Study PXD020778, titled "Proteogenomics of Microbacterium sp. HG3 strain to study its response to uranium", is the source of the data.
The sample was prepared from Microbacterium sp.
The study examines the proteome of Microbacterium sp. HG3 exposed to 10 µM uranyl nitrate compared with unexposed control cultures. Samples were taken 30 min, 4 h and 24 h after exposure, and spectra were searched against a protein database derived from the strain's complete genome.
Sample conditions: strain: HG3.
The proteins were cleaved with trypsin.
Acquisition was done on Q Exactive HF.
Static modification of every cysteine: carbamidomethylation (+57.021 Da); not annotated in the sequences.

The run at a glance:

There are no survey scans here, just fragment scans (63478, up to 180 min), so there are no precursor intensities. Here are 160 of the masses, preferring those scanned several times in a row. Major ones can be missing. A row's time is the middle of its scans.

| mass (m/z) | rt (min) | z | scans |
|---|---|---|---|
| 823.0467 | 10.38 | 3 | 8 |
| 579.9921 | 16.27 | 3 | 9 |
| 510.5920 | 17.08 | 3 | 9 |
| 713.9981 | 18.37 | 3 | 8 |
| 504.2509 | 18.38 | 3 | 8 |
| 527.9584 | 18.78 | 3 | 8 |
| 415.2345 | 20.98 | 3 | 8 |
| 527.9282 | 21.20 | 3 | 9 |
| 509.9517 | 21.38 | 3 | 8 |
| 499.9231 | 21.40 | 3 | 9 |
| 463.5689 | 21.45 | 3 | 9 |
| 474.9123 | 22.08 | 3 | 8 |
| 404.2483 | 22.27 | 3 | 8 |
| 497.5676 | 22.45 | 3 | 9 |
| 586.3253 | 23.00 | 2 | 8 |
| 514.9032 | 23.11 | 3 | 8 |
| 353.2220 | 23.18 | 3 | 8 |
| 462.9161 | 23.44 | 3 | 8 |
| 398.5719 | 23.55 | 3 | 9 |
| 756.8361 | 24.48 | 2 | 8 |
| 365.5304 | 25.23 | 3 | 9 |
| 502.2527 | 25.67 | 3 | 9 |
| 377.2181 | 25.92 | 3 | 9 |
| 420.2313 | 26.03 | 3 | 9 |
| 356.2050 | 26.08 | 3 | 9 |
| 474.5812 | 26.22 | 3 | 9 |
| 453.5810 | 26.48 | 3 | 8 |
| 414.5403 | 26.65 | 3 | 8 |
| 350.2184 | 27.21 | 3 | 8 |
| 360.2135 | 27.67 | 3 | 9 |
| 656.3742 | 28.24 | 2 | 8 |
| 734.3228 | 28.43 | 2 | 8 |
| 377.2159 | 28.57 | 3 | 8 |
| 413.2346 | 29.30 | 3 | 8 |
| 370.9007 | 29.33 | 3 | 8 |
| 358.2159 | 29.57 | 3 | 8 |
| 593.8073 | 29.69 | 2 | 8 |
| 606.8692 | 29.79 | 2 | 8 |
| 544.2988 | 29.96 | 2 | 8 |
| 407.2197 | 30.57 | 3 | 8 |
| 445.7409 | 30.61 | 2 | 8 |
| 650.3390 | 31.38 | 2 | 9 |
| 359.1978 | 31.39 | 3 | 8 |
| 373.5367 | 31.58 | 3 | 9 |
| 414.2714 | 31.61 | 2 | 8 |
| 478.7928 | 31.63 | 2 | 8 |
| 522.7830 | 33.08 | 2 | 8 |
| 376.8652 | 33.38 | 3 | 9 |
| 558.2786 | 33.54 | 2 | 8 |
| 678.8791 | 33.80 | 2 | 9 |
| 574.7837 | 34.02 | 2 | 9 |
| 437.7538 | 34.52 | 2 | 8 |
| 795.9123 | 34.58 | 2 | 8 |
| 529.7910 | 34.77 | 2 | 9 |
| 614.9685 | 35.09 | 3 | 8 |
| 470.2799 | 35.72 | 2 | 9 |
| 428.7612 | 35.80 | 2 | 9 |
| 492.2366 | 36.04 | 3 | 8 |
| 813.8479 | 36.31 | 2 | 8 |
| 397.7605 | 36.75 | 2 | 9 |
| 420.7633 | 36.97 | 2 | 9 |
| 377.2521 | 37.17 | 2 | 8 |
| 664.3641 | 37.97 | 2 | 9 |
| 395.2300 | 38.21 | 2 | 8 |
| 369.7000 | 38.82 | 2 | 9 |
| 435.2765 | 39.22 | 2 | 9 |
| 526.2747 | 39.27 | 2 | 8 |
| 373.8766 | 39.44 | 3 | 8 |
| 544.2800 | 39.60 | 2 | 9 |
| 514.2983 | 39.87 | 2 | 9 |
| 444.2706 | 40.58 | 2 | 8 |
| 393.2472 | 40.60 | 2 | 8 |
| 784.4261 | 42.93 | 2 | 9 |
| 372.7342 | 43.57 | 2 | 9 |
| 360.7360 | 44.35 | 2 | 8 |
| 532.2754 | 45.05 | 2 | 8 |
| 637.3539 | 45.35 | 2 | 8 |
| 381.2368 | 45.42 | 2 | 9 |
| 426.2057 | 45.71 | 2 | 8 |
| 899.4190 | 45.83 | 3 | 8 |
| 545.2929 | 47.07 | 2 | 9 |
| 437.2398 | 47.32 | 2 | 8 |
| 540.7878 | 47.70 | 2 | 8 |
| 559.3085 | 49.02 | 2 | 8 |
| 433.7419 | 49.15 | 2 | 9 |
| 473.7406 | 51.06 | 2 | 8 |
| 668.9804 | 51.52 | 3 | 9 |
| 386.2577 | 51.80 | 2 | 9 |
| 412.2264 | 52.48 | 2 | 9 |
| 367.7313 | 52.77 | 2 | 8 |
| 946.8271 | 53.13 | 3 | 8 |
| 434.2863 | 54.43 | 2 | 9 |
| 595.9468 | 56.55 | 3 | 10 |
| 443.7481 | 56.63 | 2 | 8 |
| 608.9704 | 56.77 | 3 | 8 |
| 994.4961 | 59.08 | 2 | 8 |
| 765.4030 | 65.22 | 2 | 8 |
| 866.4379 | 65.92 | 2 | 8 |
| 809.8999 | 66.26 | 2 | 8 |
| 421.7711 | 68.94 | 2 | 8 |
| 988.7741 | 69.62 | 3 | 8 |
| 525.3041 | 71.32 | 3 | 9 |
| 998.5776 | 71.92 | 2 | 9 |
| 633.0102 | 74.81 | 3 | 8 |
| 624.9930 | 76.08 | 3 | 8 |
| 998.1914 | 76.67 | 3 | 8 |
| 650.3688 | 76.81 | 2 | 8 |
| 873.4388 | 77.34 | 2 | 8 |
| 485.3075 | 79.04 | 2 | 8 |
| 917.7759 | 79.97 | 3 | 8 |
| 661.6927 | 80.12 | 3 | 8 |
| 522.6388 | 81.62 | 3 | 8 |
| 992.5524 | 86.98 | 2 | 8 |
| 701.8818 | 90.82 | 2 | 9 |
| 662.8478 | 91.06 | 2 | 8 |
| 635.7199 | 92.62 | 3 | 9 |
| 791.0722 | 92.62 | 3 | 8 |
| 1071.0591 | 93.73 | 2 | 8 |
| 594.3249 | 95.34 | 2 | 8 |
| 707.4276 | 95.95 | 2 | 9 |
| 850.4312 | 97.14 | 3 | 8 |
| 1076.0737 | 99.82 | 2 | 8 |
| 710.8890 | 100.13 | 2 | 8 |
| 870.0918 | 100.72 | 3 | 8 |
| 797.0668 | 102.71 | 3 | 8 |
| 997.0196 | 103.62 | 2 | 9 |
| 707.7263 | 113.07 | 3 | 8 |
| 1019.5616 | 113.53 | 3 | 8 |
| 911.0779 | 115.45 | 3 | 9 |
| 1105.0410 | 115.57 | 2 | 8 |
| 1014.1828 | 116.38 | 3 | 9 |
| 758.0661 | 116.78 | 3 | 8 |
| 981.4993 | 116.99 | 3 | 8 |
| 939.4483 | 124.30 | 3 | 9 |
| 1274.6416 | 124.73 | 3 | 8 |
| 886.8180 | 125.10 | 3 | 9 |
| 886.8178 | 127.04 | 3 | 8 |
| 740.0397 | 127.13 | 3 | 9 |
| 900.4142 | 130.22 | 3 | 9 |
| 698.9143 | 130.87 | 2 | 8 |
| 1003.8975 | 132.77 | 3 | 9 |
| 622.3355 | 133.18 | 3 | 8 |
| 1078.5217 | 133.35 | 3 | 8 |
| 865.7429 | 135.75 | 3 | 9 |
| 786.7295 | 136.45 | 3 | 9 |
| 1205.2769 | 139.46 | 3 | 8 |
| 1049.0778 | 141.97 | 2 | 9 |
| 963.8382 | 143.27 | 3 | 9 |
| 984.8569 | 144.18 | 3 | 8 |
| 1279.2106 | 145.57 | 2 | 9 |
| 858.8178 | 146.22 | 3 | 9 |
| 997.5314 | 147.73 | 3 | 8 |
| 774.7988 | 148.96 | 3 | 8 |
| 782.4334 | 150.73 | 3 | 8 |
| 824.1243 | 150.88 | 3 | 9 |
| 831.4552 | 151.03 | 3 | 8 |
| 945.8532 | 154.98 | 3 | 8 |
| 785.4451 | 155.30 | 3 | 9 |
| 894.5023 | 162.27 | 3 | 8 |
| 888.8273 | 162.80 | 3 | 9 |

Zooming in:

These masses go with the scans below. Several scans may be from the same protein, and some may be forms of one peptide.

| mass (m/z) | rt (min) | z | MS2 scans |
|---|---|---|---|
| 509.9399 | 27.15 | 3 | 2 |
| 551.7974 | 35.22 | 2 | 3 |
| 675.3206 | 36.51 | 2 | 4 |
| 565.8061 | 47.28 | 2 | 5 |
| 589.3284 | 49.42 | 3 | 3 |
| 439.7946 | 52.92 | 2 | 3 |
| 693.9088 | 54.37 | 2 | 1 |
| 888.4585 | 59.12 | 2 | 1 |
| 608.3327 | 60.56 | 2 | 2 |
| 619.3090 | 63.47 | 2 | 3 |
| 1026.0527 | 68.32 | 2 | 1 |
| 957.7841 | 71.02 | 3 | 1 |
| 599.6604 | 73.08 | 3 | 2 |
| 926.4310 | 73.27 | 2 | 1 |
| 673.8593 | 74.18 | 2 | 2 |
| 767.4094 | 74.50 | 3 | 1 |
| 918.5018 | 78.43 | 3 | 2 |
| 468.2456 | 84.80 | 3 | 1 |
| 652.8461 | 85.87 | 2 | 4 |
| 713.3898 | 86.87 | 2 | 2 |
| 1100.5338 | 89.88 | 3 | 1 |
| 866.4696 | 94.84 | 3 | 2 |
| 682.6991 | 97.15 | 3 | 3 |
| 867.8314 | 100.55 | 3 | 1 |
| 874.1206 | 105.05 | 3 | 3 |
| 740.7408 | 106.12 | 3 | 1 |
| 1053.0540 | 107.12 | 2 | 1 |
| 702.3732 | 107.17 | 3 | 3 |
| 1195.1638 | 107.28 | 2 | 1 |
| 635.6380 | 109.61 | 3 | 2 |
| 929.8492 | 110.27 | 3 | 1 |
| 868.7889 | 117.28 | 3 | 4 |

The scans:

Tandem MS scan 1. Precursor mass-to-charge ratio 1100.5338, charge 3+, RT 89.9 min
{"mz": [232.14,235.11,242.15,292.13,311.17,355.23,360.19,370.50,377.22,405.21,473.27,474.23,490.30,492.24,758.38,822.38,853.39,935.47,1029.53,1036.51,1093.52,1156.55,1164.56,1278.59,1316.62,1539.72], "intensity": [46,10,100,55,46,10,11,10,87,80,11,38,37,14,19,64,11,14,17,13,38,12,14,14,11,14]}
Peak annotations: 232.14 -> y_2 | 822.38 -> y_8 | 935.47 -> y_9 | 1036.51 -> y_10 | 1093.52 -> y_11 | 1164.56 -> y_12 | 1539.72 -> y_15 | 242.15 -> b_3 | 405.21 -> b_4 | 758.38 -> y_8-CH4SO | 1029.53 -> y_11-CH4SO | 377.22 -> a_4 | 235.11 -> internal AY | 292.13 -> internal GAY
Shortlist:
  LGAYLSPGTTVMHEGFVNFNAGTLGASM[Oxidation]VEGR, probability 90%
From: 2,3,4,5-tetrahydropyridine-2,6-dicarboxylate N-succinyltransferase (dapD, A0AAD3ZZT7, Microbacterium maritypicum)

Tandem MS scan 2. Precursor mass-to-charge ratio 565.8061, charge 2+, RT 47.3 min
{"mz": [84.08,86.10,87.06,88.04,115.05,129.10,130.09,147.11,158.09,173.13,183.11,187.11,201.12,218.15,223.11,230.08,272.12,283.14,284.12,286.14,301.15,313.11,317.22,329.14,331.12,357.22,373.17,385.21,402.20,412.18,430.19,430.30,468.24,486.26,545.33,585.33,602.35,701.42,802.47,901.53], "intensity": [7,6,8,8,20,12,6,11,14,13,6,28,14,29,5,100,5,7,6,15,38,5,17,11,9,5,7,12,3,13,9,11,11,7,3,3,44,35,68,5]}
Peak annotations: 147.11 -> y_1 | 218.15 -> y_2 | 317.22 -> y_3 | 430.30 -> y_4 | 545.33 -> y_5 | 602.35 -> y_6 | 701.42 -> y_7 | 802.47 -> y_8 | 901.53 -> y_9 | 115.05 -> b_2 | 230.08 -> b_3 | 329.14 -> b_4 | 430.19 -> b_5 | 129.10 -> y_1-H2O | 130.09 -> y_1-NH3 | 201.12 -> y_2-NH3 | 585.33 -> y_6-NH3 | 412.18 -> b_5-H2O | 87.06 -> a_2 | 301.15 -> a_4 | 402.20 -> a_5 | 272.12 -> internal GDV | 286.14 -> internal GDL | 357.22 -> internal VTVG | 373.17 -> internal GDVT | 385.21 -> internal VGDL | 84.08 -> imm. K-NH3 | 86.10 -> imm. L/I | 88.04 -> imm. D
Shortlist:
  GGDVTVGDLVAK, probability 99%

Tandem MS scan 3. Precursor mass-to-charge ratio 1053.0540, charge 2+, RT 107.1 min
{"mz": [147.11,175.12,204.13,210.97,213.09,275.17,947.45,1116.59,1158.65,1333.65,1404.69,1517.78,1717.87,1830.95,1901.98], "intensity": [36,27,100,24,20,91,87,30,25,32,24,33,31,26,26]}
Peak annotations: 147.11 -> y_1 | 204.13 -> y_2 | 275.17 -> y_3 | 1158.65 -> y_12 | 947.45 -> b_8 | 1333.65 -> b_12 | 1404.69 -> b_13 | 1517.78 -> b_14 | 1717.87 -> b_16 | 1830.95 -> b_17 | 1901.98 -> b_18
Shortlist:
  AFQSDRLEPFAAALAELAGK, probability 90%
From: ornithine aminotransferase (rocD, A0AAJ5VAC7, Microbacterium maritypicum)

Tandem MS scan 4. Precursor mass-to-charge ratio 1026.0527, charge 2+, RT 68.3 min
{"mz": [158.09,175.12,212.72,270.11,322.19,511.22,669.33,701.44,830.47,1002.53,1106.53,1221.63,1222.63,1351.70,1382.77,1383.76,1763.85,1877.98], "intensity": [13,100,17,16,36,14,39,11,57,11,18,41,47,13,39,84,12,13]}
Peak annotations: 175.12 -> y_1 | 701.44 -> y_6 | 830.47 -> y_7 | 1002.53 -> y_9 | 1382.77 -> y_13 | 669.33 -> b_5 | 1221.63 -> b_11 | 158.09 -> y_1-NH3 | 1222.63 -> b_11 13C
Shortlist:
  FTYTRPIVAGDELTAQLR, probability 90%
From: UPF0336 protein PWF71_13570 (PWF71_13570, A0AAJ5SML1, Microbacterium maritypicum)

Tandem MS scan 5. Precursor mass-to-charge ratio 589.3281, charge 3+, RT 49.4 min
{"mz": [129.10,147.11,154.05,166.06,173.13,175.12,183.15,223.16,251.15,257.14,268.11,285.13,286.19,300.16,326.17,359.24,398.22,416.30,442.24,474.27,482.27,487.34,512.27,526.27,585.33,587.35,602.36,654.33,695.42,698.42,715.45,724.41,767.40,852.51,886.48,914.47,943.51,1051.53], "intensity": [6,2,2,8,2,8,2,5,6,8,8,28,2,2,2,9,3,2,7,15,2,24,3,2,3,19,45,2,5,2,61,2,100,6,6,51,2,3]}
Peak annotations: 147.11 -> y_1 | 416.30 -> y_3 | 487.34 -> y_4 | 602.36 -> y_5 | 715.45 -> y_6 | 852.51 -> y_7 | 442.24 -> b_4 | 767.40 -> b_7 | 914.47 -> b_8 | 1051.53 -> b_9 | 526.27 -> b_9 2+ | 129.10 -> y_1-H2O | 286.19 -> y_2-NH3 | 585.33 -> y_5-NH3 | 698.42 -> y_6-NH3 | 886.48 -> a_8 | 223.16 -> internal HL-CO | 251.15 -> internal HL | 257.14 -> internal FH-CO | 285.13 -> internal FH | 300.16 -> internal LDA | 326.17 -> internal PID | 398.22 -> internal FHL | 482.27 -> internal DRPI
Shortlist:
  IGDRPIDFHLDALRK, probability 99%
From: UDP-N-acetylglucosamine 1-carboxyvinyltransferase (murA, A0ACD4B1I0, Microbacterium maritypicum)

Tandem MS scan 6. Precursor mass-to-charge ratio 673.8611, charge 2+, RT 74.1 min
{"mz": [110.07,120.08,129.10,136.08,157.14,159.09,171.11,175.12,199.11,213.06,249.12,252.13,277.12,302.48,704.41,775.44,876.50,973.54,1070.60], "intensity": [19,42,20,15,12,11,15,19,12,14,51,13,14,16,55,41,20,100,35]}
Peak annotations: 175.12 -> y_1 | 704.41 -> y_6 | 775.44 -> y_7 | 876.50 -> y_8 | 973.54 -> y_9 | 1070.60 -> y_10 | 277.12 -> b_2 | 249.12 -> a_2 | 171.11 -> internal PT-CO | 199.11 -> internal PT | 120.08 -> imm. F | 136.08 -> imm. Y
Shortlist:
  EFPPTAPYLVGR, probability 99%
From: UPF0336 protein PWF71_13570 (PWF71_13570, A0AAJ5SML1, Microbacterium maritypicum)

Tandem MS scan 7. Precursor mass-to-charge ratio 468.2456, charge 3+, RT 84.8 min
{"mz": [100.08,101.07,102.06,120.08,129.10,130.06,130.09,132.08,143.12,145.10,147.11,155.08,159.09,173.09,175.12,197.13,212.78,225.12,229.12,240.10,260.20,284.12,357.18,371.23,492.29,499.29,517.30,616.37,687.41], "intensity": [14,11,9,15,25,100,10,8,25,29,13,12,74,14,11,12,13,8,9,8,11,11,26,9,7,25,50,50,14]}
Peak annotations: 147.11 -> y_1 | 260.20 -> y_2 | 517.30 -> y_4 | 616.37 -> y_5 | 687.41 -> y_6 | 173.09 -> b_2 | 129.10 -> y_1-H2O | 130.09 -> y_1-NH3 | 371.23 -> y_3-NH3 | 499.29 -> y_4-H2O | 155.08 -> b_2-H2O | 284.12 -> b_3-H2O | 145.10 -> a_2 | 229.12 -> internal LD | 357.18 -> internal VEQ | 101.07 -> imm. Q | 102.06 -> imm. E | 159.09 -> imm. W
Shortlist:
  ATELDWAVEQLK, probability 90%
  ATEIDWAVEQLK, probability 5%
From: ornithine aminotransferase (rocD, A0AAJ5VAC7, Microbacterium maritypicum)

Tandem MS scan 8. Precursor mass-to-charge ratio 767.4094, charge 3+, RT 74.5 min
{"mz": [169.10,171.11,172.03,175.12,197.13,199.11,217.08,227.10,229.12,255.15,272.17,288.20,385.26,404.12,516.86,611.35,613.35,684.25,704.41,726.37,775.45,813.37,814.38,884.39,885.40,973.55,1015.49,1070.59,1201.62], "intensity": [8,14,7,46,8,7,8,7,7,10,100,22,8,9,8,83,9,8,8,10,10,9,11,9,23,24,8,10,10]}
Peak annotations: 175.12 -> y_1 | 704.41 -> y_6 | 775.45 -> y_7 | 973.55 -> y_9 | 1070.59 -> y_10 | 171.11 -> b_2
Shortlist:
  AVNQDLVGREFPPTAPYLVGR selected as M+1, probability 45%
  AVN[Deamidated]QDLVGREFPPTAPYLVGR, probability 35%
  AVNQ[Deamidated]DLVGREFPPTAPYLVGR, probability 5%
From: UPF0336 protein PWF71_13570 (PWF71_13570, A0AAJ5SML1, Microbacterium maritypicum)

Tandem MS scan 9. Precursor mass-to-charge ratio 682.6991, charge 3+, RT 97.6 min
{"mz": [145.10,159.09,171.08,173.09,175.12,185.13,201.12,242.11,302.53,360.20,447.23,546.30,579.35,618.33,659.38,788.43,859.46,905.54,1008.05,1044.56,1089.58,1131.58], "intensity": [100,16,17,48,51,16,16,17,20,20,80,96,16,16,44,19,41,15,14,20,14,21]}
Peak annotations: 175.12 -> y_1 | 360.20 -> y_4 | 447.23 -> y_5 | 546.30 -> y_6 | 659.38 -> y_7 | 788.43 -> y_8 | 859.46 -> y_9 | 1131.58 -> y_13 | 171.08 -> b_2-H2O | 242.11 -> b_3-H2O | 185.13 -> internal AL | 201.12 -> internal LS
Shortlist:
  TSALSSALALSGGAAEIVSAGGR, probability 90%

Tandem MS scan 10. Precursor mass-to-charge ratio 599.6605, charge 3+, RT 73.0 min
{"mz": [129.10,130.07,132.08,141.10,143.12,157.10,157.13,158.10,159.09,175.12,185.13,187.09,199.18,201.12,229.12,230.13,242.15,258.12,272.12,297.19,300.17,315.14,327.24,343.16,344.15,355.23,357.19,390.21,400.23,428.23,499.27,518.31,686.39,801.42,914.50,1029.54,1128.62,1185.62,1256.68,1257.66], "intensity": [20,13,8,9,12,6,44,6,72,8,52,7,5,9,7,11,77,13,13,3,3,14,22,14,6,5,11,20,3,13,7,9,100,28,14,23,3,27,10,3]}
Peak annotations: 175.12 -> y_1 | 390.21 -> y_4 | 518.31 -> y_5 | 686.39 -> y_7 | 801.42 -> y_8 | 914.50 -> y_9 | 1029.54 -> y_10 | 1185.62 -> y_12 | 185.13 -> b_2 | 242.15 -> b_3 | 355.23 -> b_4 | 157.13 -> a_2 | 327.24 -> a_4 | 129.10 -> internal GV-CO | 157.10 -> internal GV | 201.12 -> internal DI-CO | 229.12 -> internal DI | 230.13 -> internal WA-CO | 258.12 -> internal WA | 272.12 -> internal GVD | 297.19 -> internal PAK | 300.17 -> internal LW | 315.14 -> internal WAG | 343.16 -> internal AGVD | 344.15 -> internal DID | 357.19 -> internal GLW | 428.23 -> internal AGLW | 159.09 -> imm. W
Shortlist:
  IAGLWAGVDIDPAKGTGR, probability 99%
From: ornithine aminotransferase (rocD, A0AAJ5VAC7, Microbacterium maritypicum)

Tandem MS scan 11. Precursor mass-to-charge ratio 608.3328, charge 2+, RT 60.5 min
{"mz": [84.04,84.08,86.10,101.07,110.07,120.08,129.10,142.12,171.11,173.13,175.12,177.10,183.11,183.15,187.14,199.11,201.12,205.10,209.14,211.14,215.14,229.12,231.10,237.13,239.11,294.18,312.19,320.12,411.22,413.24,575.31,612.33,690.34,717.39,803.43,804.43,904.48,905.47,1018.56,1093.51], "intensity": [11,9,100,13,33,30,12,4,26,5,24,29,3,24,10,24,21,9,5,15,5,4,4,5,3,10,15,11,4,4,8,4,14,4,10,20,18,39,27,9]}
Peak annotations: 175.12 -> y_1 | 575.31 -> y_5 | 690.34 -> y_6 | 803.43 -> y_7 | 904.48 -> y_8 | 199.11 -> b_2 | 312.19 -> b_3 | 413.24 -> b_4 | 294.18 -> b_3-H2O | 171.11 -> a_2 | 183.15 -> internal PL-CO | 187.14 -> internal LT-CO | 201.12 -> internal ID-CO | 211.14 -> internal PL | 215.14 -> internal LT | 229.12 -> internal ID | 84.04 -> imm. E-H2O | 86.10 -> imm. L/I
Shortlist:
  TPLTIDELASR, probability 85%

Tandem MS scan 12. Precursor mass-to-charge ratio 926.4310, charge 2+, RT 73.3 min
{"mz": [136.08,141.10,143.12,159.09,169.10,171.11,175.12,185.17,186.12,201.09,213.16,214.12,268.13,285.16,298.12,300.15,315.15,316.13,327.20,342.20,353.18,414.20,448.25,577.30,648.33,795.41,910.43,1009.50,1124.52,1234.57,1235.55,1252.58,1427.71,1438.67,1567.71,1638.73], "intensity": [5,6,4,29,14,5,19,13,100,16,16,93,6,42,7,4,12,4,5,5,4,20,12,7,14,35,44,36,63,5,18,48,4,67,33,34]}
Peak annotations: 175.12 -> y_1 | 448.25 -> y_4 | 577.30 -> y_5 | 648.33 -> y_6 | 795.41 -> y_7 | 910.43 -> y_8 | 1009.50 -> y_9 | 1124.52 -> y_10 | 1252.58 -> y_11 | 1438.67 -> y_12 | 1567.71 -> y_13 | 1638.73 -> y_14 | 214.12 -> b_2 | 285.16 -> b_3 | 414.20 -> b_4 | 1234.57 -> y_11-H2O | 1235.55 -> y_11-NH3 | 268.13 -> b_3-NH3 | 186.12 -> a_2 | 143.12 -> internal VA-CO | 171.11 -> internal VA | 201.09 -> internal AE | 298.12 -> internal EW-H2O | 300.15 -> internal VAE | 315.15 -> internal WQ | 316.13 -> internal EW | 159.09 -> imm. W
Shortlist:
  NVAEWQDVDFAETTAR, probability 99%

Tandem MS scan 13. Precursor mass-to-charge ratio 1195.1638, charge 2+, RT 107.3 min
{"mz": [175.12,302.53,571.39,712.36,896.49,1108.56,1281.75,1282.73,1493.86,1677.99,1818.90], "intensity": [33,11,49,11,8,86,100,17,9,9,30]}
Peak annotations: 175.12 -> y_1 | 571.39 -> y_5 | 1281.75 -> y_13 | 712.36 -> b_6 | 896.49 -> b_8 | 1108.56 -> b_10 | 1818.90 -> b_18
Shortlist:
  [Acetyl]-TTPVRDALPDGVPALTGDVLAIR, probability 60%
From: UDP-N-acetylglucosamine 1-carboxyvinyltransferase (murA, A0ACD4B1I0, Microbacterium maritypicum), if the peptide is right

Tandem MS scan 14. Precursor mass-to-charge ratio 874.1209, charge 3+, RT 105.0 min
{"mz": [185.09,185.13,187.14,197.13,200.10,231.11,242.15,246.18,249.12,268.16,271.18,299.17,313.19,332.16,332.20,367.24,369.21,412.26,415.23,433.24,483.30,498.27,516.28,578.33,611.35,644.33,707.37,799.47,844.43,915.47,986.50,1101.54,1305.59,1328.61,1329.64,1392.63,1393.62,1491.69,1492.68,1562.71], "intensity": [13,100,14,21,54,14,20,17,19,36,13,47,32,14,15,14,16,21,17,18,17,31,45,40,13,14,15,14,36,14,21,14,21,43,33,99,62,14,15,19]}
Peak annotations: 246.18 -> y_2 | 578.33 -> y_5 | 707.37 -> y_6 | 844.43 -> y_7 | 915.47 -> y_8 | 986.50 -> y_9 | 1101.54 -> y_10 | 1305.59 -> y_12 | 1392.63 -> y_13 | 1491.69 -> y_14 | 1562.71 -> y_15 | 185.13 -> b_2 | 332.20 -> b_3 | 433.24 -> b_4 | 415.23 -> b_4-H2O | 516.28 -> b_5-H2O | 799.47 -> b_8-H2O | 200.10 -> internal GAA | 231.11 -> internal FT-H2O | 242.15 -> internal LGA | 249.12 -> internal FT | 299.17 -> internal GAAV | 313.19 -> internal LGAA
Shortlist:
  ALFTTIAVLGAAVSGM[Oxidation]DAAHEGFQVK, probability 99%

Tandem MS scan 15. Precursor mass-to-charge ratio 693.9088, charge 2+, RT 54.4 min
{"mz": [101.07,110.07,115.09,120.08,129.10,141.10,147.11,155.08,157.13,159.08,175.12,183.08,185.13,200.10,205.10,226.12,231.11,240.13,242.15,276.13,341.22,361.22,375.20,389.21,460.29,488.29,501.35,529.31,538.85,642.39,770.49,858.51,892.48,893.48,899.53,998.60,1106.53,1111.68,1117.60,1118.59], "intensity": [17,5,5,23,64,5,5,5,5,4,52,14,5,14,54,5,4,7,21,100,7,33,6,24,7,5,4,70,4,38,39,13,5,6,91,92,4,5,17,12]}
Peak annotations: 175.12 -> y_1 | 529.31 -> y_5 | 642.39 -> y_6 | 770.49 -> y_7 | 899.53 -> y_8 | 998.60 -> y_9 | 1111.68 -> y_10 | 205.10 -> b_2 | 276.13 -> b_3 | 389.21 -> b_4 | 488.29 -> b_5 | 858.51 -> b_8 | 361.22 -> a_4 | 460.29 -> a_5 | 157.13 -> internal AI-CO | 185.13 -> internal AI | 242.15 -> internal GAI | 341.22 -> internal GAIV | 120.08 -> imm. F
Shortlist:
  FGAIVEKLPSGIR, probability 99%
From: UDP-N-acetylglucosamine 1-carboxyvinyltransferase (murA, A0ACD4B1I0, Microbacterium maritypicum)

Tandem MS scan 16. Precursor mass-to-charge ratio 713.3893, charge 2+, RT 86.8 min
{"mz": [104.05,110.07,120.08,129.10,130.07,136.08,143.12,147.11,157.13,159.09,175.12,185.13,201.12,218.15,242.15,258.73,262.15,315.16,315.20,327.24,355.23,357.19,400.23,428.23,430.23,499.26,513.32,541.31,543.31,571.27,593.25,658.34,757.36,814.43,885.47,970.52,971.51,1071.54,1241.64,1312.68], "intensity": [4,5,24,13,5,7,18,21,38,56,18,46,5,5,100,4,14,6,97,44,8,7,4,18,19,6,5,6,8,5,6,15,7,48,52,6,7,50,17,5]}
Against scan 10, this peptide measures about 371.20 Da lighter. Shared peaks include that scan's b_2, b_3 and b_4. Shifted by that mass: that scan's y_5 to 147.11 (y_1 here), y_7 to 315.20 (y_3 here), y_8 to 430.23 (y_4 here), y_9 to 543.31 (y_5 here), y_10 to 658.34 (y_6 here).
Peak annotations: 147.11 -> y_1 | 218.15 -> y_2 | 315.20 -> y_3 | 430.23 -> y_4 | 543.31 -> y_5 | 658.34 -> y_6 | 814.43 -> y_8 | 885.47 -> y_9 | 1071.54 -> y_10 | 1241.64 -> y_12 | 1312.68 -> y_13 | 185.13 -> b_2 | 242.15 -> b_3 | 355.23 -> b_4 | 541.31 -> b_5 | 129.10 -> y_1-H2O | 201.12 -> y_2-NH3 | 157.13 -> a_2 | 327.24 -> a_4 | 513.32 -> a_5 | 357.19 -> internal GLW | 428.23 -> internal AGLW | 159.09 -> imm. W
Shortlist:
  IAGLWAGVDIDPAK, probability 99%
From: ornithine aminotransferase (rocD, A0AAJ5VAC7, Microbacterium maritypicum)

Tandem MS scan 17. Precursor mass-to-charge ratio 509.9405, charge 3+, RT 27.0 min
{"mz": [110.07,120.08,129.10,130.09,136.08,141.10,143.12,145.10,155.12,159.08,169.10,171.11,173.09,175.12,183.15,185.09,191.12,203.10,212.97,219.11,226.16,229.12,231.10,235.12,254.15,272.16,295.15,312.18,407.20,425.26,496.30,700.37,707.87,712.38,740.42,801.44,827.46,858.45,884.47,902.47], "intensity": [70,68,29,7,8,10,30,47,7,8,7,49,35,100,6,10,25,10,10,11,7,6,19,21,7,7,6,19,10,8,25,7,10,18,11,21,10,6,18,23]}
Peak annotations: 175.12 -> y_1 | 312.18 -> y_2 | 425.26 -> y_3 | 496.30 -> y_4 | 740.42 -> y_6 | 827.46 -> y_7 | 707.87 -> y_13 2+ | 171.11 -> b_2 | 272.16 -> b_3 | 295.15 -> y_2-NH3 | 254.15 -> b_3-H2O | 143.12 -> a_2 | 145.10 -> internal TA-CO | 159.08 -> internal GT | 173.09 -> internal TA | 185.09 -> internal SP | 191.12 -> internal FA-CO | 219.11 -> internal FA | 110.07 -> imm. H | 120.08 -> imm. F
Shortlist:
  IGTASDRSPFALHR, probability 99%
From: Asparaginase (PWF71_09960, A0AAJ5SJS5, Microbacterium maritypicum)

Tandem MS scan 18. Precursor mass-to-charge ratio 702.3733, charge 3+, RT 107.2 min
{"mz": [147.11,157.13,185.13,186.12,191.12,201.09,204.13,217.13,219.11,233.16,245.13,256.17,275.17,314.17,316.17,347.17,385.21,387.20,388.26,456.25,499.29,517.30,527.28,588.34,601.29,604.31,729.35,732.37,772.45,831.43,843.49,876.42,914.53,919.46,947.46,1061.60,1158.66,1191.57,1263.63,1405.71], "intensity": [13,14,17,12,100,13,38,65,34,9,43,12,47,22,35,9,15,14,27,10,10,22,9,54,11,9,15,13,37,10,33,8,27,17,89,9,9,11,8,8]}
The same neutral mass as scan 3, at another charge and at about the same time. Shared peaks include scan 3's b_8, y_1, y_2, y_3 and y_12.
Peak annotations: 147.11 -> y_1 | 204.13 -> y_2 | 275.17 -> y_3 | 388.26 -> y_4 | 517.30 -> y_5 | 588.34 -> y_6 | 772.45 -> y_8 | 843.49 -> y_9 | 914.53 -> y_10 | 1061.60 -> y_11 | 1158.66 -> y_12 | 219.11 -> b_2 | 347.17 -> b_3 | 947.46 -> b_8 | 1191.57 -> b_10 | 186.12 -> y_2-H2O | 499.29 -> y_5-H2O | 191.12 -> a_2 | 919.46 -> a_8 | 157.13 -> internal AL-CO | 185.13 -> internal AL | 201.09 -> internal AE | 217.13 -> internal PF-CO | 245.13 -> internal PF | 256.17 -> internal AAL | 314.17 -> internal LAE | 316.17 -> internal PFA | 385.21 -> internal ALAE | 387.20 -> internal PFAA
Shortlist:
  AFQSDRLEPFAAALAELAGK, probability 99%
From: ornithine aminotransferase (rocD, A0AAJ5VAC7, Microbacterium maritypicum)

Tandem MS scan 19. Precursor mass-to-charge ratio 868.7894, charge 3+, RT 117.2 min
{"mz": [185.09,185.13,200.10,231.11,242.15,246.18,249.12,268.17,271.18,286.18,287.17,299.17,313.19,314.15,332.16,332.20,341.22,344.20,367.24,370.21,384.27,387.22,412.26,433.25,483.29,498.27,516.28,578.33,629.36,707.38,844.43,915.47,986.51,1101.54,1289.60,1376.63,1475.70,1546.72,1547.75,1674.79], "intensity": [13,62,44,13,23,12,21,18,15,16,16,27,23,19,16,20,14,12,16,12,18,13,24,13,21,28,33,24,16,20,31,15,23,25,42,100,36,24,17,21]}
Against scan 14, the neutral mass is about 15.99 Da lighter. Shared peaks include that scan's b_4, y_2, y_5, y_6, y_7, y_8, y_9 and y_10. Moved by the same mass: scan 14's y_12 to 1289.60, y_13 to 1376.63, y_14 to 1475.70, y_15 to 1546.72.
Peak annotations: 246.18 -> y_2 | 578.33 -> y_5 | 707.38 -> y_6 | 844.43 -> y_7 | 915.47 -> y_8 | 986.51 -> y_9 | 1101.54 -> y_10 | 1289.60 -> y_12 | 1376.63 -> y_13 | 1475.70 -> y_14 | 1546.72 -> y_15 | 1674.79 -> y_17 | 185.13 -> b_2 | 332.20 -> b_3 | 433.25 -> b_4 | 516.28 -> b_5-H2O | 629.36 -> b_6-H2O | 200.10 -> internal GAA | 231.11 -> internal FT-H2O | 242.15 -> internal LGA | 249.12 -> internal FT | 268.17 -> internal TIA-H2O | 286.18 -> internal TIA | 299.17 -> internal GAAV | 313.19 -> internal LGAA | 341.22 -> internal AVLG | 387.22 -> internal TTIA
Shortlist:
  ALFTTIAVLGAAVSGMDAAHEGFQVK, probability 99%

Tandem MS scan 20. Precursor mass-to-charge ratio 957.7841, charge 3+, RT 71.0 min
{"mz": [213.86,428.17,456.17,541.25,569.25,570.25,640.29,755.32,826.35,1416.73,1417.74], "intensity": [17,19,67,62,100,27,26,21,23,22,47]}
Peak annotations: 456.17 -> b_4 | 569.25 -> b_5 | 640.29 -> b_6 | 755.32 -> b_7 | 826.35 -> b_8 | 428.17 -> a_4 | 541.25 -> a_5
Shortlist:
  GCTHLADAPDCALIEAAERGELGETGR selected as M+2, probability 60%
From: Ribosome small subunit-dependent GTPase A (rsgA, A0ACD4B227, Microbacterium maritypicum), if the peptide is right

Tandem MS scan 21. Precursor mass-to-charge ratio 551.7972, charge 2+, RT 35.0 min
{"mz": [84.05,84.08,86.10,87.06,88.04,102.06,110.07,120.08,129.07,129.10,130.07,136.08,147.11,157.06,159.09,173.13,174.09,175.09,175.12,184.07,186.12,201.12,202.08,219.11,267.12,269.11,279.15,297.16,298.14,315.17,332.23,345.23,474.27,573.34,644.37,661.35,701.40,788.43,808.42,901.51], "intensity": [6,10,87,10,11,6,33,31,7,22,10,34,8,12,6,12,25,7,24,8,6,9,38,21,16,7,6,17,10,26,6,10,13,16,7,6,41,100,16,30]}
Peak annotations: 175.12 -> y_1 | 345.23 -> y_3 | 474.27 -> y_4 | 573.34 -> y_5 | 644.37 -> y_6 | 701.40 -> y_7 | 788.43 -> y_8 | 901.51 -> y_9 | 202.08 -> b_2 | 315.17 -> b_3 | 184.07 -> b_2-H2O | 297.16 -> b_3-H2O | 298.14 -> b_3-NH3 | 87.06 -> a_1 | 174.09 -> a_2 | 129.07 -> internal GA | 173.13 -> internal SL-CO | 201.12 -> internal SL | 84.05 -> imm. E-H2O | 86.10 -> imm. L/I | 102.06 -> imm. E
Shortlist:
  NSLSGAVEAVR, probability 99%
From: 2,3,4,5-tetrahydropyridine-2,6-dicarboxylate N-succinyltransferase (dapD, A0AAD3ZZT7, Microbacterium maritypicum)

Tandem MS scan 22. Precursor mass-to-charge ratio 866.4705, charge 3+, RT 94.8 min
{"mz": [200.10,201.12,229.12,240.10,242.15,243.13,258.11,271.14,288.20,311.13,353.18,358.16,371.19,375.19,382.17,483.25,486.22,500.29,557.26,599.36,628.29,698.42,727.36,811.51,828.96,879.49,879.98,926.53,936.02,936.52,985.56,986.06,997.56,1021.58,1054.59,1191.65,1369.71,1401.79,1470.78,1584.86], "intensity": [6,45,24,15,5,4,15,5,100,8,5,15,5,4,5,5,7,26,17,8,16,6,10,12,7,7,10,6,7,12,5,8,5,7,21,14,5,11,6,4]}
Peak annotations: 288.20 -> y_2 | 500.29 -> y_4 | 599.36 -> y_5 | 698.42 -> y_6 | 811.51 -> y_7 | 926.53 -> y_8 | 997.56 -> y_9 | 1054.59 -> y_10 | 1191.65 -> y_11 | 1401.79 -> y_13 | 828.96 -> y_16 2+ | 879.49 -> y_17 2+ | 936.02 -> y_18 2+ | 985.56 -> y_19 2+ | 229.12 -> b_2 | 358.16 -> b_3 | 486.22 -> b_4 | 557.26 -> b_5 | 628.29 -> b_6 | 727.36 -> b_7 | 483.25 -> y_4-NH3 | 201.12 -> a_2 | 200.10 -> internal QA | 240.10 -> internal EQ-H2O | 242.15 -> internal AAV | 243.13 -> internal LE | 258.11 -> internal EQ | 271.14 -> internal QAA | 353.18 -> internal GPTP | 371.19 -> internal LEQ | 879.98 -> y_17 2+ 13C | 936.52 -> y_18 2+ 13C | 986.06 -> y_19 2+ 13C
Shortlist:
  DLEQAAVITGPTPLHGADIVVPDLR, probability 99%
From: UDP-N-acetylglucosamine 1-carboxyvinyltransferase (murA, A0ACD4B1I0, Microbacterium maritypicum)

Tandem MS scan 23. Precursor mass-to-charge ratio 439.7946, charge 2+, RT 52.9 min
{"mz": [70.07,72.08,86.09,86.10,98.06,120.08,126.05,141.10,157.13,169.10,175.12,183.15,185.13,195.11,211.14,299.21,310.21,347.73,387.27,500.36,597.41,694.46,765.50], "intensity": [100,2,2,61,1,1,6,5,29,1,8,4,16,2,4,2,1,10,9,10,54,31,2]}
Peak annotations: 175.12 -> y_1 | 387.27 -> y_3 | 500.36 -> y_4 | 597.41 -> y_5 | 299.21 -> y_5 2+ | 694.46 -> y_6 | 347.73 -> y_6 2+ | 765.50 -> y_7 | 185.13 -> b_2 | 157.13 -> a_2 | 141.10 -> internal AP-CO | 169.10 -> internal AP | 183.15 -> internal PL-CO | 195.11 -> internal PP | 211.14 -> internal PL | 310.21 -> internal PLV | 70.07 -> imm. P | 72.08 -> imm. V | 86.10 -> imm. L/I
Shortlist:
  IAPPLVIR, probability 99%
From: ornithine aminotransferase (rocD, A0AAJ5VAC7, Microbacterium maritypicum)

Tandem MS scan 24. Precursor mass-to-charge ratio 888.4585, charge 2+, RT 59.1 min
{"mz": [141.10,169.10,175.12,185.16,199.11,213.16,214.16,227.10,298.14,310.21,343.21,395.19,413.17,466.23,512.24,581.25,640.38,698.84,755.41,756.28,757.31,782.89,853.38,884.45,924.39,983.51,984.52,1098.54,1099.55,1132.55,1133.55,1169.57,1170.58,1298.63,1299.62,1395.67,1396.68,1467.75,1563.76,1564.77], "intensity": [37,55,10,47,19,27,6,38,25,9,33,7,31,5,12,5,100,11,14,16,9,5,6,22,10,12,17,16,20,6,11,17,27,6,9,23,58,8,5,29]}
Peak annotations: 175.12 -> y_1 | 343.21 -> y_3 | 640.38 -> y_6 | 755.41 -> y_7 | 884.45 -> y_8 | 983.51 -> y_9 | 1098.54 -> y_10 | 1169.57 -> y_11 | 1298.63 -> y_12 | 1395.67 -> y_13 | 1563.76 -> y_15 | 213.16 -> b_2 | 310.21 -> b_3 | 185.16 -> a_2 | 141.10 -> internal PA-CO | 169.10 -> internal PA | 199.11 -> internal PE-CO | 227.10 -> internal PE | 298.14 -> internal APE | 395.19 -> internal PAPE | 413.17 -> internal PEAD | 466.23 -> internal PAPEA | 512.24 -> internal PEADV | 581.25 -> internal PAPEAD | 1099.55 -> y_10 13C
Shortlist:
  LVPAPEADVEDPSLPAR, probability 99%

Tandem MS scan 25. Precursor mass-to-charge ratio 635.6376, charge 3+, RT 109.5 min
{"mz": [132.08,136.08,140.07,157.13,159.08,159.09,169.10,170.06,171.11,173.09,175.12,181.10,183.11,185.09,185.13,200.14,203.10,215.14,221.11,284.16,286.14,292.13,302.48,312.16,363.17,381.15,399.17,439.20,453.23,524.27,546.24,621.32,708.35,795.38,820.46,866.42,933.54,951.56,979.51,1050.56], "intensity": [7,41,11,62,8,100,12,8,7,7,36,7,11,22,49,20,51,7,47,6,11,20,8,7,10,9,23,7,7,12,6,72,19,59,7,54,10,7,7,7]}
Peak annotations: 175.12 -> y_1 | 453.23 -> y_3 | 524.27 -> y_4 | 621.32 -> y_5 | 708.35 -> y_6 | 795.38 -> y_7 | 866.42 -> y_8 | 979.51 -> y_9 | 399.17 -> b_3-H2O | 546.24 -> b_4-H2O | 203.10 -> a_2 | 157.13 -> internal AI-CO | 159.08 -> internal AS | 169.10 -> internal PA | 185.09 -> internal SP | 185.13 -> internal AI | 292.13 -> internal YQ | 363.17 -> internal YQA | 439.20 -> internal FYQ | 136.08 -> imm. Y | 159.09 -> imm. W
Shortlist:
  ETWFYQAIASSPAMFR, probability 99%

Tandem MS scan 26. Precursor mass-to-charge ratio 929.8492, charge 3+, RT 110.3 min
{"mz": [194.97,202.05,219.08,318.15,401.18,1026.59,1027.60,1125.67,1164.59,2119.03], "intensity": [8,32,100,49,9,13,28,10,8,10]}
Peak annotations: 1026.59 -> y_10 | 1125.67 -> y_11 | 219.08 -> b_2 | 318.15 -> b_3 | 1027.60 -> y_10 13C
Shortlist:
  AM[Oxidation]VASLLGETVSTLRDVPAISDVAVVR selected as M+2, probability 60%
From: UDP-N-acetylglucosamine 1-carboxyvinyltransferase (murA, A0ACD4B1I0, Microbacterium maritypicum), if the peptide is right

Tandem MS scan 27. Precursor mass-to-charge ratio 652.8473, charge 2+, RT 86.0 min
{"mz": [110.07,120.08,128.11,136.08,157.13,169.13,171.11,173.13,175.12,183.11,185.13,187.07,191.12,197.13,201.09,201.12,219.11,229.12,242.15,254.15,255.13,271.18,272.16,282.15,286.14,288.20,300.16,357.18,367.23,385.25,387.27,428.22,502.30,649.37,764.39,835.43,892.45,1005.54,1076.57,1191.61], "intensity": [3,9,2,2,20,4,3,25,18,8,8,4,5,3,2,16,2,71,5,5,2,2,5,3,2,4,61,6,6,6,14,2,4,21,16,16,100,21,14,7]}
Peak annotations: 175.12 -> y_1 | 288.20 -> y_2 | 387.27 -> y_3 | 502.30 -> y_4 | 649.37 -> y_5 | 764.39 -> y_6 | 835.43 -> y_7 | 892.45 -> y_8 | 1005.54 -> y_9 | 1076.57 -> y_10 | 1191.61 -> y_11 | 229.12 -> b_2 | 300.16 -> b_3 | 271.18 -> y_2-NH3 | 282.15 -> b_3-H2O | 201.12 -> a_2 | 272.16 -> a_3 | 157.13 -> internal AL-CO | 171.11 -> internal LG | 185.13 -> internal AL | 187.07 -> internal DA | 242.15 -> internal ALG | 357.18 -> internal DALG | 120.08 -> imm. F
Shortlist:
  LDALGADFDVIR, probability 99%
From: UDP-N-acetylglucosamine 1-carboxyvinyltransferase (murA, A0ACD4B1I0, Microbacterium maritypicum)

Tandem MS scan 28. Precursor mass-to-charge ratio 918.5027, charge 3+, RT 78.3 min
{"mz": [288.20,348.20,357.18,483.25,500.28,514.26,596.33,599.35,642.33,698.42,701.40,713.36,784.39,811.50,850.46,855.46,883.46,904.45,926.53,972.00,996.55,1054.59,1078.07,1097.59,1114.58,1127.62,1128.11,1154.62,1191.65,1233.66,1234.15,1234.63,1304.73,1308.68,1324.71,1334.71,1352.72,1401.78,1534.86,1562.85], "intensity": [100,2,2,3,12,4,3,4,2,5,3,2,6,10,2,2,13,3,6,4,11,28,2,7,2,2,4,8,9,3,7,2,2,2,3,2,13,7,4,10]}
Compared with scan 22, this peptide measures about 156.10 Da heavier. The peaks in common include that scan's y_4, y_5, y_6, y_7, y_8, y_10, y_11 and y_13. Moved by the same mass: scan 22's b_3 to 514.26 (b_4 here), b_4 to 642.33 (b_5 here), b_5 to 713.36 (b_6 here), b_6 to 784.39 (b_7 here), b_7 to 883.46 (b_8 here).
Peak annotations: 288.20 -> y_2 | 500.28 -> y_4 | 599.35 -> y_5 | 698.42 -> y_6 | 811.50 -> y_7 | 926.53 -> y_8 | 1054.59 -> y_10 | 1191.65 -> y_11 | 596.33 -> y_11 2+ | 1304.73 -> y_12 | 1401.78 -> y_13 | 701.40 -> y_13 2+ | 514.26 -> b_4 | 642.33 -> b_5 | 713.36 -> b_6 | 784.39 -> b_7 | 883.46 -> b_8 | 996.55 -> b_9 | 1097.59 -> b_10 | 1154.62 -> b_11 | 1352.72 -> b_13 | 1562.85 -> b_15 | 850.46 -> b_16 2+ | 972.00 -> b_19 2+ | 1078.07 -> b_21 2+ | 1127.62 -> b_22 2+ | 1233.66 -> b_24 2+ | 483.25 -> y_4-NH3 | 1234.63 -> b_12-NH3 | 1334.71 -> b_13-H2O | 855.46 -> a_8 | 1534.86 -> a_15 | 348.20 -> internal PLH | 357.18 -> internal TGPT
Shortlist:
  RDLEQAAVITGPTPLHGADIVVPDLR, probability 99%
From: UDP-N-acetylglucosamine 1-carboxyvinyltransferase (murA, A0ACD4B1I0, Microbacterium maritypicum)

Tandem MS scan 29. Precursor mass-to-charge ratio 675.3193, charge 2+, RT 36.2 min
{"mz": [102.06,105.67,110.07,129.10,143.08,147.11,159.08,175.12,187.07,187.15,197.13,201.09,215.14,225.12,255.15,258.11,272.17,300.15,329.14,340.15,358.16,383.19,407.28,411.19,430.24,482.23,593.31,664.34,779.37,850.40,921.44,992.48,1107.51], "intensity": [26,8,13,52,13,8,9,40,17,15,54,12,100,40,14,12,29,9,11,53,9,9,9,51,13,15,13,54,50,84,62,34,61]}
Peak annotations: 175.12 -> y_1 | 272.17 -> y_2 | 430.24 -> y_4 | 593.31 -> y_5 | 664.34 -> y_6 | 779.37 -> y_7 | 850.40 -> y_8 | 921.44 -> y_9 | 992.48 -> y_10 | 1107.51 -> y_11 | 358.16 -> b_3 | 255.15 -> y_2-NH3 | 225.12 -> b_2-H2O | 340.15 -> b_3-H2O | 411.19 -> b_4-H2O | 482.23 -> b_5-H2O | 102.06 -> a_1 | 215.14 -> a_2 | 143.08 -> internal AA | 159.08 -> internal GT | 187.07 -> internal DA | 258.11 -> internal DAA | 300.15 -> internal LDA
Shortlist:
  ELDAAADAYGTPR, probability 99%

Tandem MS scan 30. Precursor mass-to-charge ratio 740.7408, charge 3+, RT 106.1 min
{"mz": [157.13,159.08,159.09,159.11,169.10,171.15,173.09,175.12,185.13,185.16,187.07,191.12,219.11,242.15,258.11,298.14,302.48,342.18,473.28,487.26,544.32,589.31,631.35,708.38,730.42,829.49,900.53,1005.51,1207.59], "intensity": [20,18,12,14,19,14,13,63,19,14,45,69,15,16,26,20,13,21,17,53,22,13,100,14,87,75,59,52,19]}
Peak annotations: 175.12 -> y_1 | 473.28 -> y_4 | 544.32 -> y_5 | 631.35 -> y_6 | 730.42 -> y_7 | 829.49 -> y_8 | 900.53 -> y_9 | 1207.59 -> b_12 | 157.13 -> internal LA-CO | 159.08 -> internal SA | 169.10 -> internal PA | 185.13 -> internal LA | 242.15 -> internal QL | 298.14 -> internal PAE | 342.18 -> internal PPF
Shortlist:
  TTPPFPAPTPAELAVVSAQLGR, probability 90%
From: DUF501 domain-containing protein (F6W70_05095, A0AAD3ZZR4, Microbacterium maritypicum)

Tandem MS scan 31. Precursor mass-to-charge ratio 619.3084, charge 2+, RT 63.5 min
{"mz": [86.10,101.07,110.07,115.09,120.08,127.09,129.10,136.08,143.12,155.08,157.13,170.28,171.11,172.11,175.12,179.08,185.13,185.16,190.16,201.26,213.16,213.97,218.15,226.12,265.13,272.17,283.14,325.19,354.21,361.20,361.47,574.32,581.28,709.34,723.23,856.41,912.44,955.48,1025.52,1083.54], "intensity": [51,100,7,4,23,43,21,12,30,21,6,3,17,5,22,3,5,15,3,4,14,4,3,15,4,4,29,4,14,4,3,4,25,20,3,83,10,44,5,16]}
Peak annotations: 175.12 -> y_1 | 361.20 -> y_2 | 581.28 -> y_4 | 709.34 -> y_5 | 856.41 -> y_6 | 955.48 -> y_7 | 1083.54 -> y_8 | 155.08 -> b_2 | 283.14 -> b_3 | 265.13 -> b_3-H2O | 127.09 -> a_2 | 226.12 -> internal PQ | 325.19 -> internal PQV | 101.07 -> imm. Q | 120.08 -> imm. F | 136.08 -> imm. Y
Shortlist:
  GPQVFQGYWR, probability 99%
From: Long-chain-fatty-acid--CoA ligase (NMQ05_04965, A0ACD4B8N6, Microbacterium maritypicum)

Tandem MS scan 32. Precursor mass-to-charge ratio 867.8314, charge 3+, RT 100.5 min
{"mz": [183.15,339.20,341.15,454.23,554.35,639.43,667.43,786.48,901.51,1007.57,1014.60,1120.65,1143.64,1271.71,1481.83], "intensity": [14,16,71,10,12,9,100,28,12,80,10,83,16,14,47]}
Peak annotations: 786.48 -> y_7 | 901.51 -> y_8 | 1014.60 -> y_9 | 1143.64 -> y_10 | 1271.71 -> y_11 | 1481.83 -> y_13 | 554.35 -> b_6 | 667.43 -> b_7 | 1007.57 -> b_10 | 1120.65 -> b_11 | 639.43 -> a_7 | 339.20 -> internal LPQ | 341.15 -> internal PQD | 454.23 -> internal LPQD
Shortlist:
  RGALGVLPQDLPLQELDAAIREVK, probability 90%

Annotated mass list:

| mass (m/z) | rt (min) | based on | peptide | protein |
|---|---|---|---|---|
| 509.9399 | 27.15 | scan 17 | IGTASDRSPFALHR | Asparaginase (A0AAJ5SJS5) |
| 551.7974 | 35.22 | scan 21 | NSLSGAVEAVR | dapD |
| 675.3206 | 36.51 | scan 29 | ELDAAADAYGTPR | - |
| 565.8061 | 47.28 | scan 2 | GGDVTVGDLVAK | - |
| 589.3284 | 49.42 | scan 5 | IGDRPIDFHLDALRK | murA |
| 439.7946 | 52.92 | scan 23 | IAPPLVIR | rocD |
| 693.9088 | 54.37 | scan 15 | FGAIVEKLPSGIR | murA |
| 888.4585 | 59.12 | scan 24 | LVPAPEADVEDPSLPAR | - |
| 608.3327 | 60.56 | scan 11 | TPLTIDELASR | - |
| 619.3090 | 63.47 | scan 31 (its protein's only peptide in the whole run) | GPQVFQGYWR | Long-chain-fatty-acid--CoA ligase (A0ACD4B8N6) (rests on one peptide) |
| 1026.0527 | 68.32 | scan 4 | FTYTRPIVAGDELTAQLR | UPF0336 protein PWF71_13570 (A0AAJ5SML1) |
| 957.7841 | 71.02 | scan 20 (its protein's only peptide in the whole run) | GCTHLADAPDCALIEAAERGELGETGR selected as M+2 (uncertain) | rsgA, if the peptide is right (rests on one peptide) |
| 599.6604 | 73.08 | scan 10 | IAGLWAGVDIDPAKGTGR | rocD |
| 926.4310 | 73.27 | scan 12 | NVAEWQDVDFAETTAR | - |
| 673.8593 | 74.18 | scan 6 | EFPPTAPYLVGR | UPF0336 protein PWF71_13570 (A0AAJ5SML1) |
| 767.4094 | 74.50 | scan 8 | AVNQDLVGREFPPTAPYLVGR selected as M+1 (uncertain) | UPF0336 protein PWF71_13570 (A0AAJ5SML1) |
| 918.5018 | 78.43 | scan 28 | RDLEQAAVITGPTPLHGADIVVPDLR | murA |
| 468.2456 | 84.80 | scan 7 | ATELDWAVEQLK | rocD |
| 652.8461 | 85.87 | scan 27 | LDALGADFDVIR | murA |
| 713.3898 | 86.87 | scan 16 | IAGLWAGVDIDPAK | rocD |
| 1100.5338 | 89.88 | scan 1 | LGAYLSPGTTVMHEGFVNFNAGTLGASM[Oxidation]VEGR | dapD |
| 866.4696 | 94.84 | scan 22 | DLEQAAVITGPTPLHGADIVVPDLR | murA |
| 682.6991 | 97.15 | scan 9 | TSALSSALALSGGAAEIVSAGGR | - |
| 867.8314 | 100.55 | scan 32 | RGALGVLPQDLPLQELDAAIREVK | - |
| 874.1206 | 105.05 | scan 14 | ALFTTIAVLGAAVSGM[Oxidation]DAAHEGFQVK | - |
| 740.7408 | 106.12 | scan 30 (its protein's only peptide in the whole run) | TTPPFPAPTPAELAVVSAQLGR | DUF501 domain-containing protein (A0AAD3ZZR4) (rests on one peptide) |
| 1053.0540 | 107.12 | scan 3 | AFQSDRLEPFAAALAELAGK | rocD |
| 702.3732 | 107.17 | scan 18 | AFQSDRLEPFAAALAELAGK | rocD |
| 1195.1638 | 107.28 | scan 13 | [Acetyl]-TTPVRDALPDGVPALTGDVLAIR (uncertain) | murA, if the peptide is right |
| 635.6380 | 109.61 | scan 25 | ETWFYQAIASSPAMFR | - |
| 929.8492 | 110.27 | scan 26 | AM[Oxidation]VASLLGETVSTLRDVPAISDVAVVR selected as M+2 (uncertain) | murA, if the peptide is right |
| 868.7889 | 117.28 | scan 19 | ALFTTIAVLGAAVSGMDAAHEGFQVK | - |

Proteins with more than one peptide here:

- Scans 1 and 21: 2 peptides of 2,3,4,5-tetrahydropyridine-2,6-dicarboxylate N-succinyltransferase (dapD, A0AAD3ZZT7, Microbacterium maritypicum). These scans cover residues 163-194 and 293-303 of its 317 residues.
- Scans 3, 7, 10, 16, 18 and 23: 5 peptides of ornithine aminotransferase (rocD, A0AAJ5VAC7, Microbacterium maritypicum). These scans cover residues 79-98, 337-354 and 377-396 of its 401 residues.
- Scans 4, 6 and 8: 3 peptides of UPF0336 protein PWF71_13570 (PWF71_13570, A0AAJ5SML1, Microbacterium maritypicum). These scans cover residues 2-22 and 91-108 of its 156 residues.
- Scans 5, 15, 22, 27 and 28: 5 peptides of UDP-N-acetylglucosamine 1-carboxyvinyltransferase (murA, A0ACD4B1I0, Microbacterium maritypicum). These scans cover residues 139-166, 384-409 and 444-455 of its 455 residues. Scans 13 and 26 may belong here too.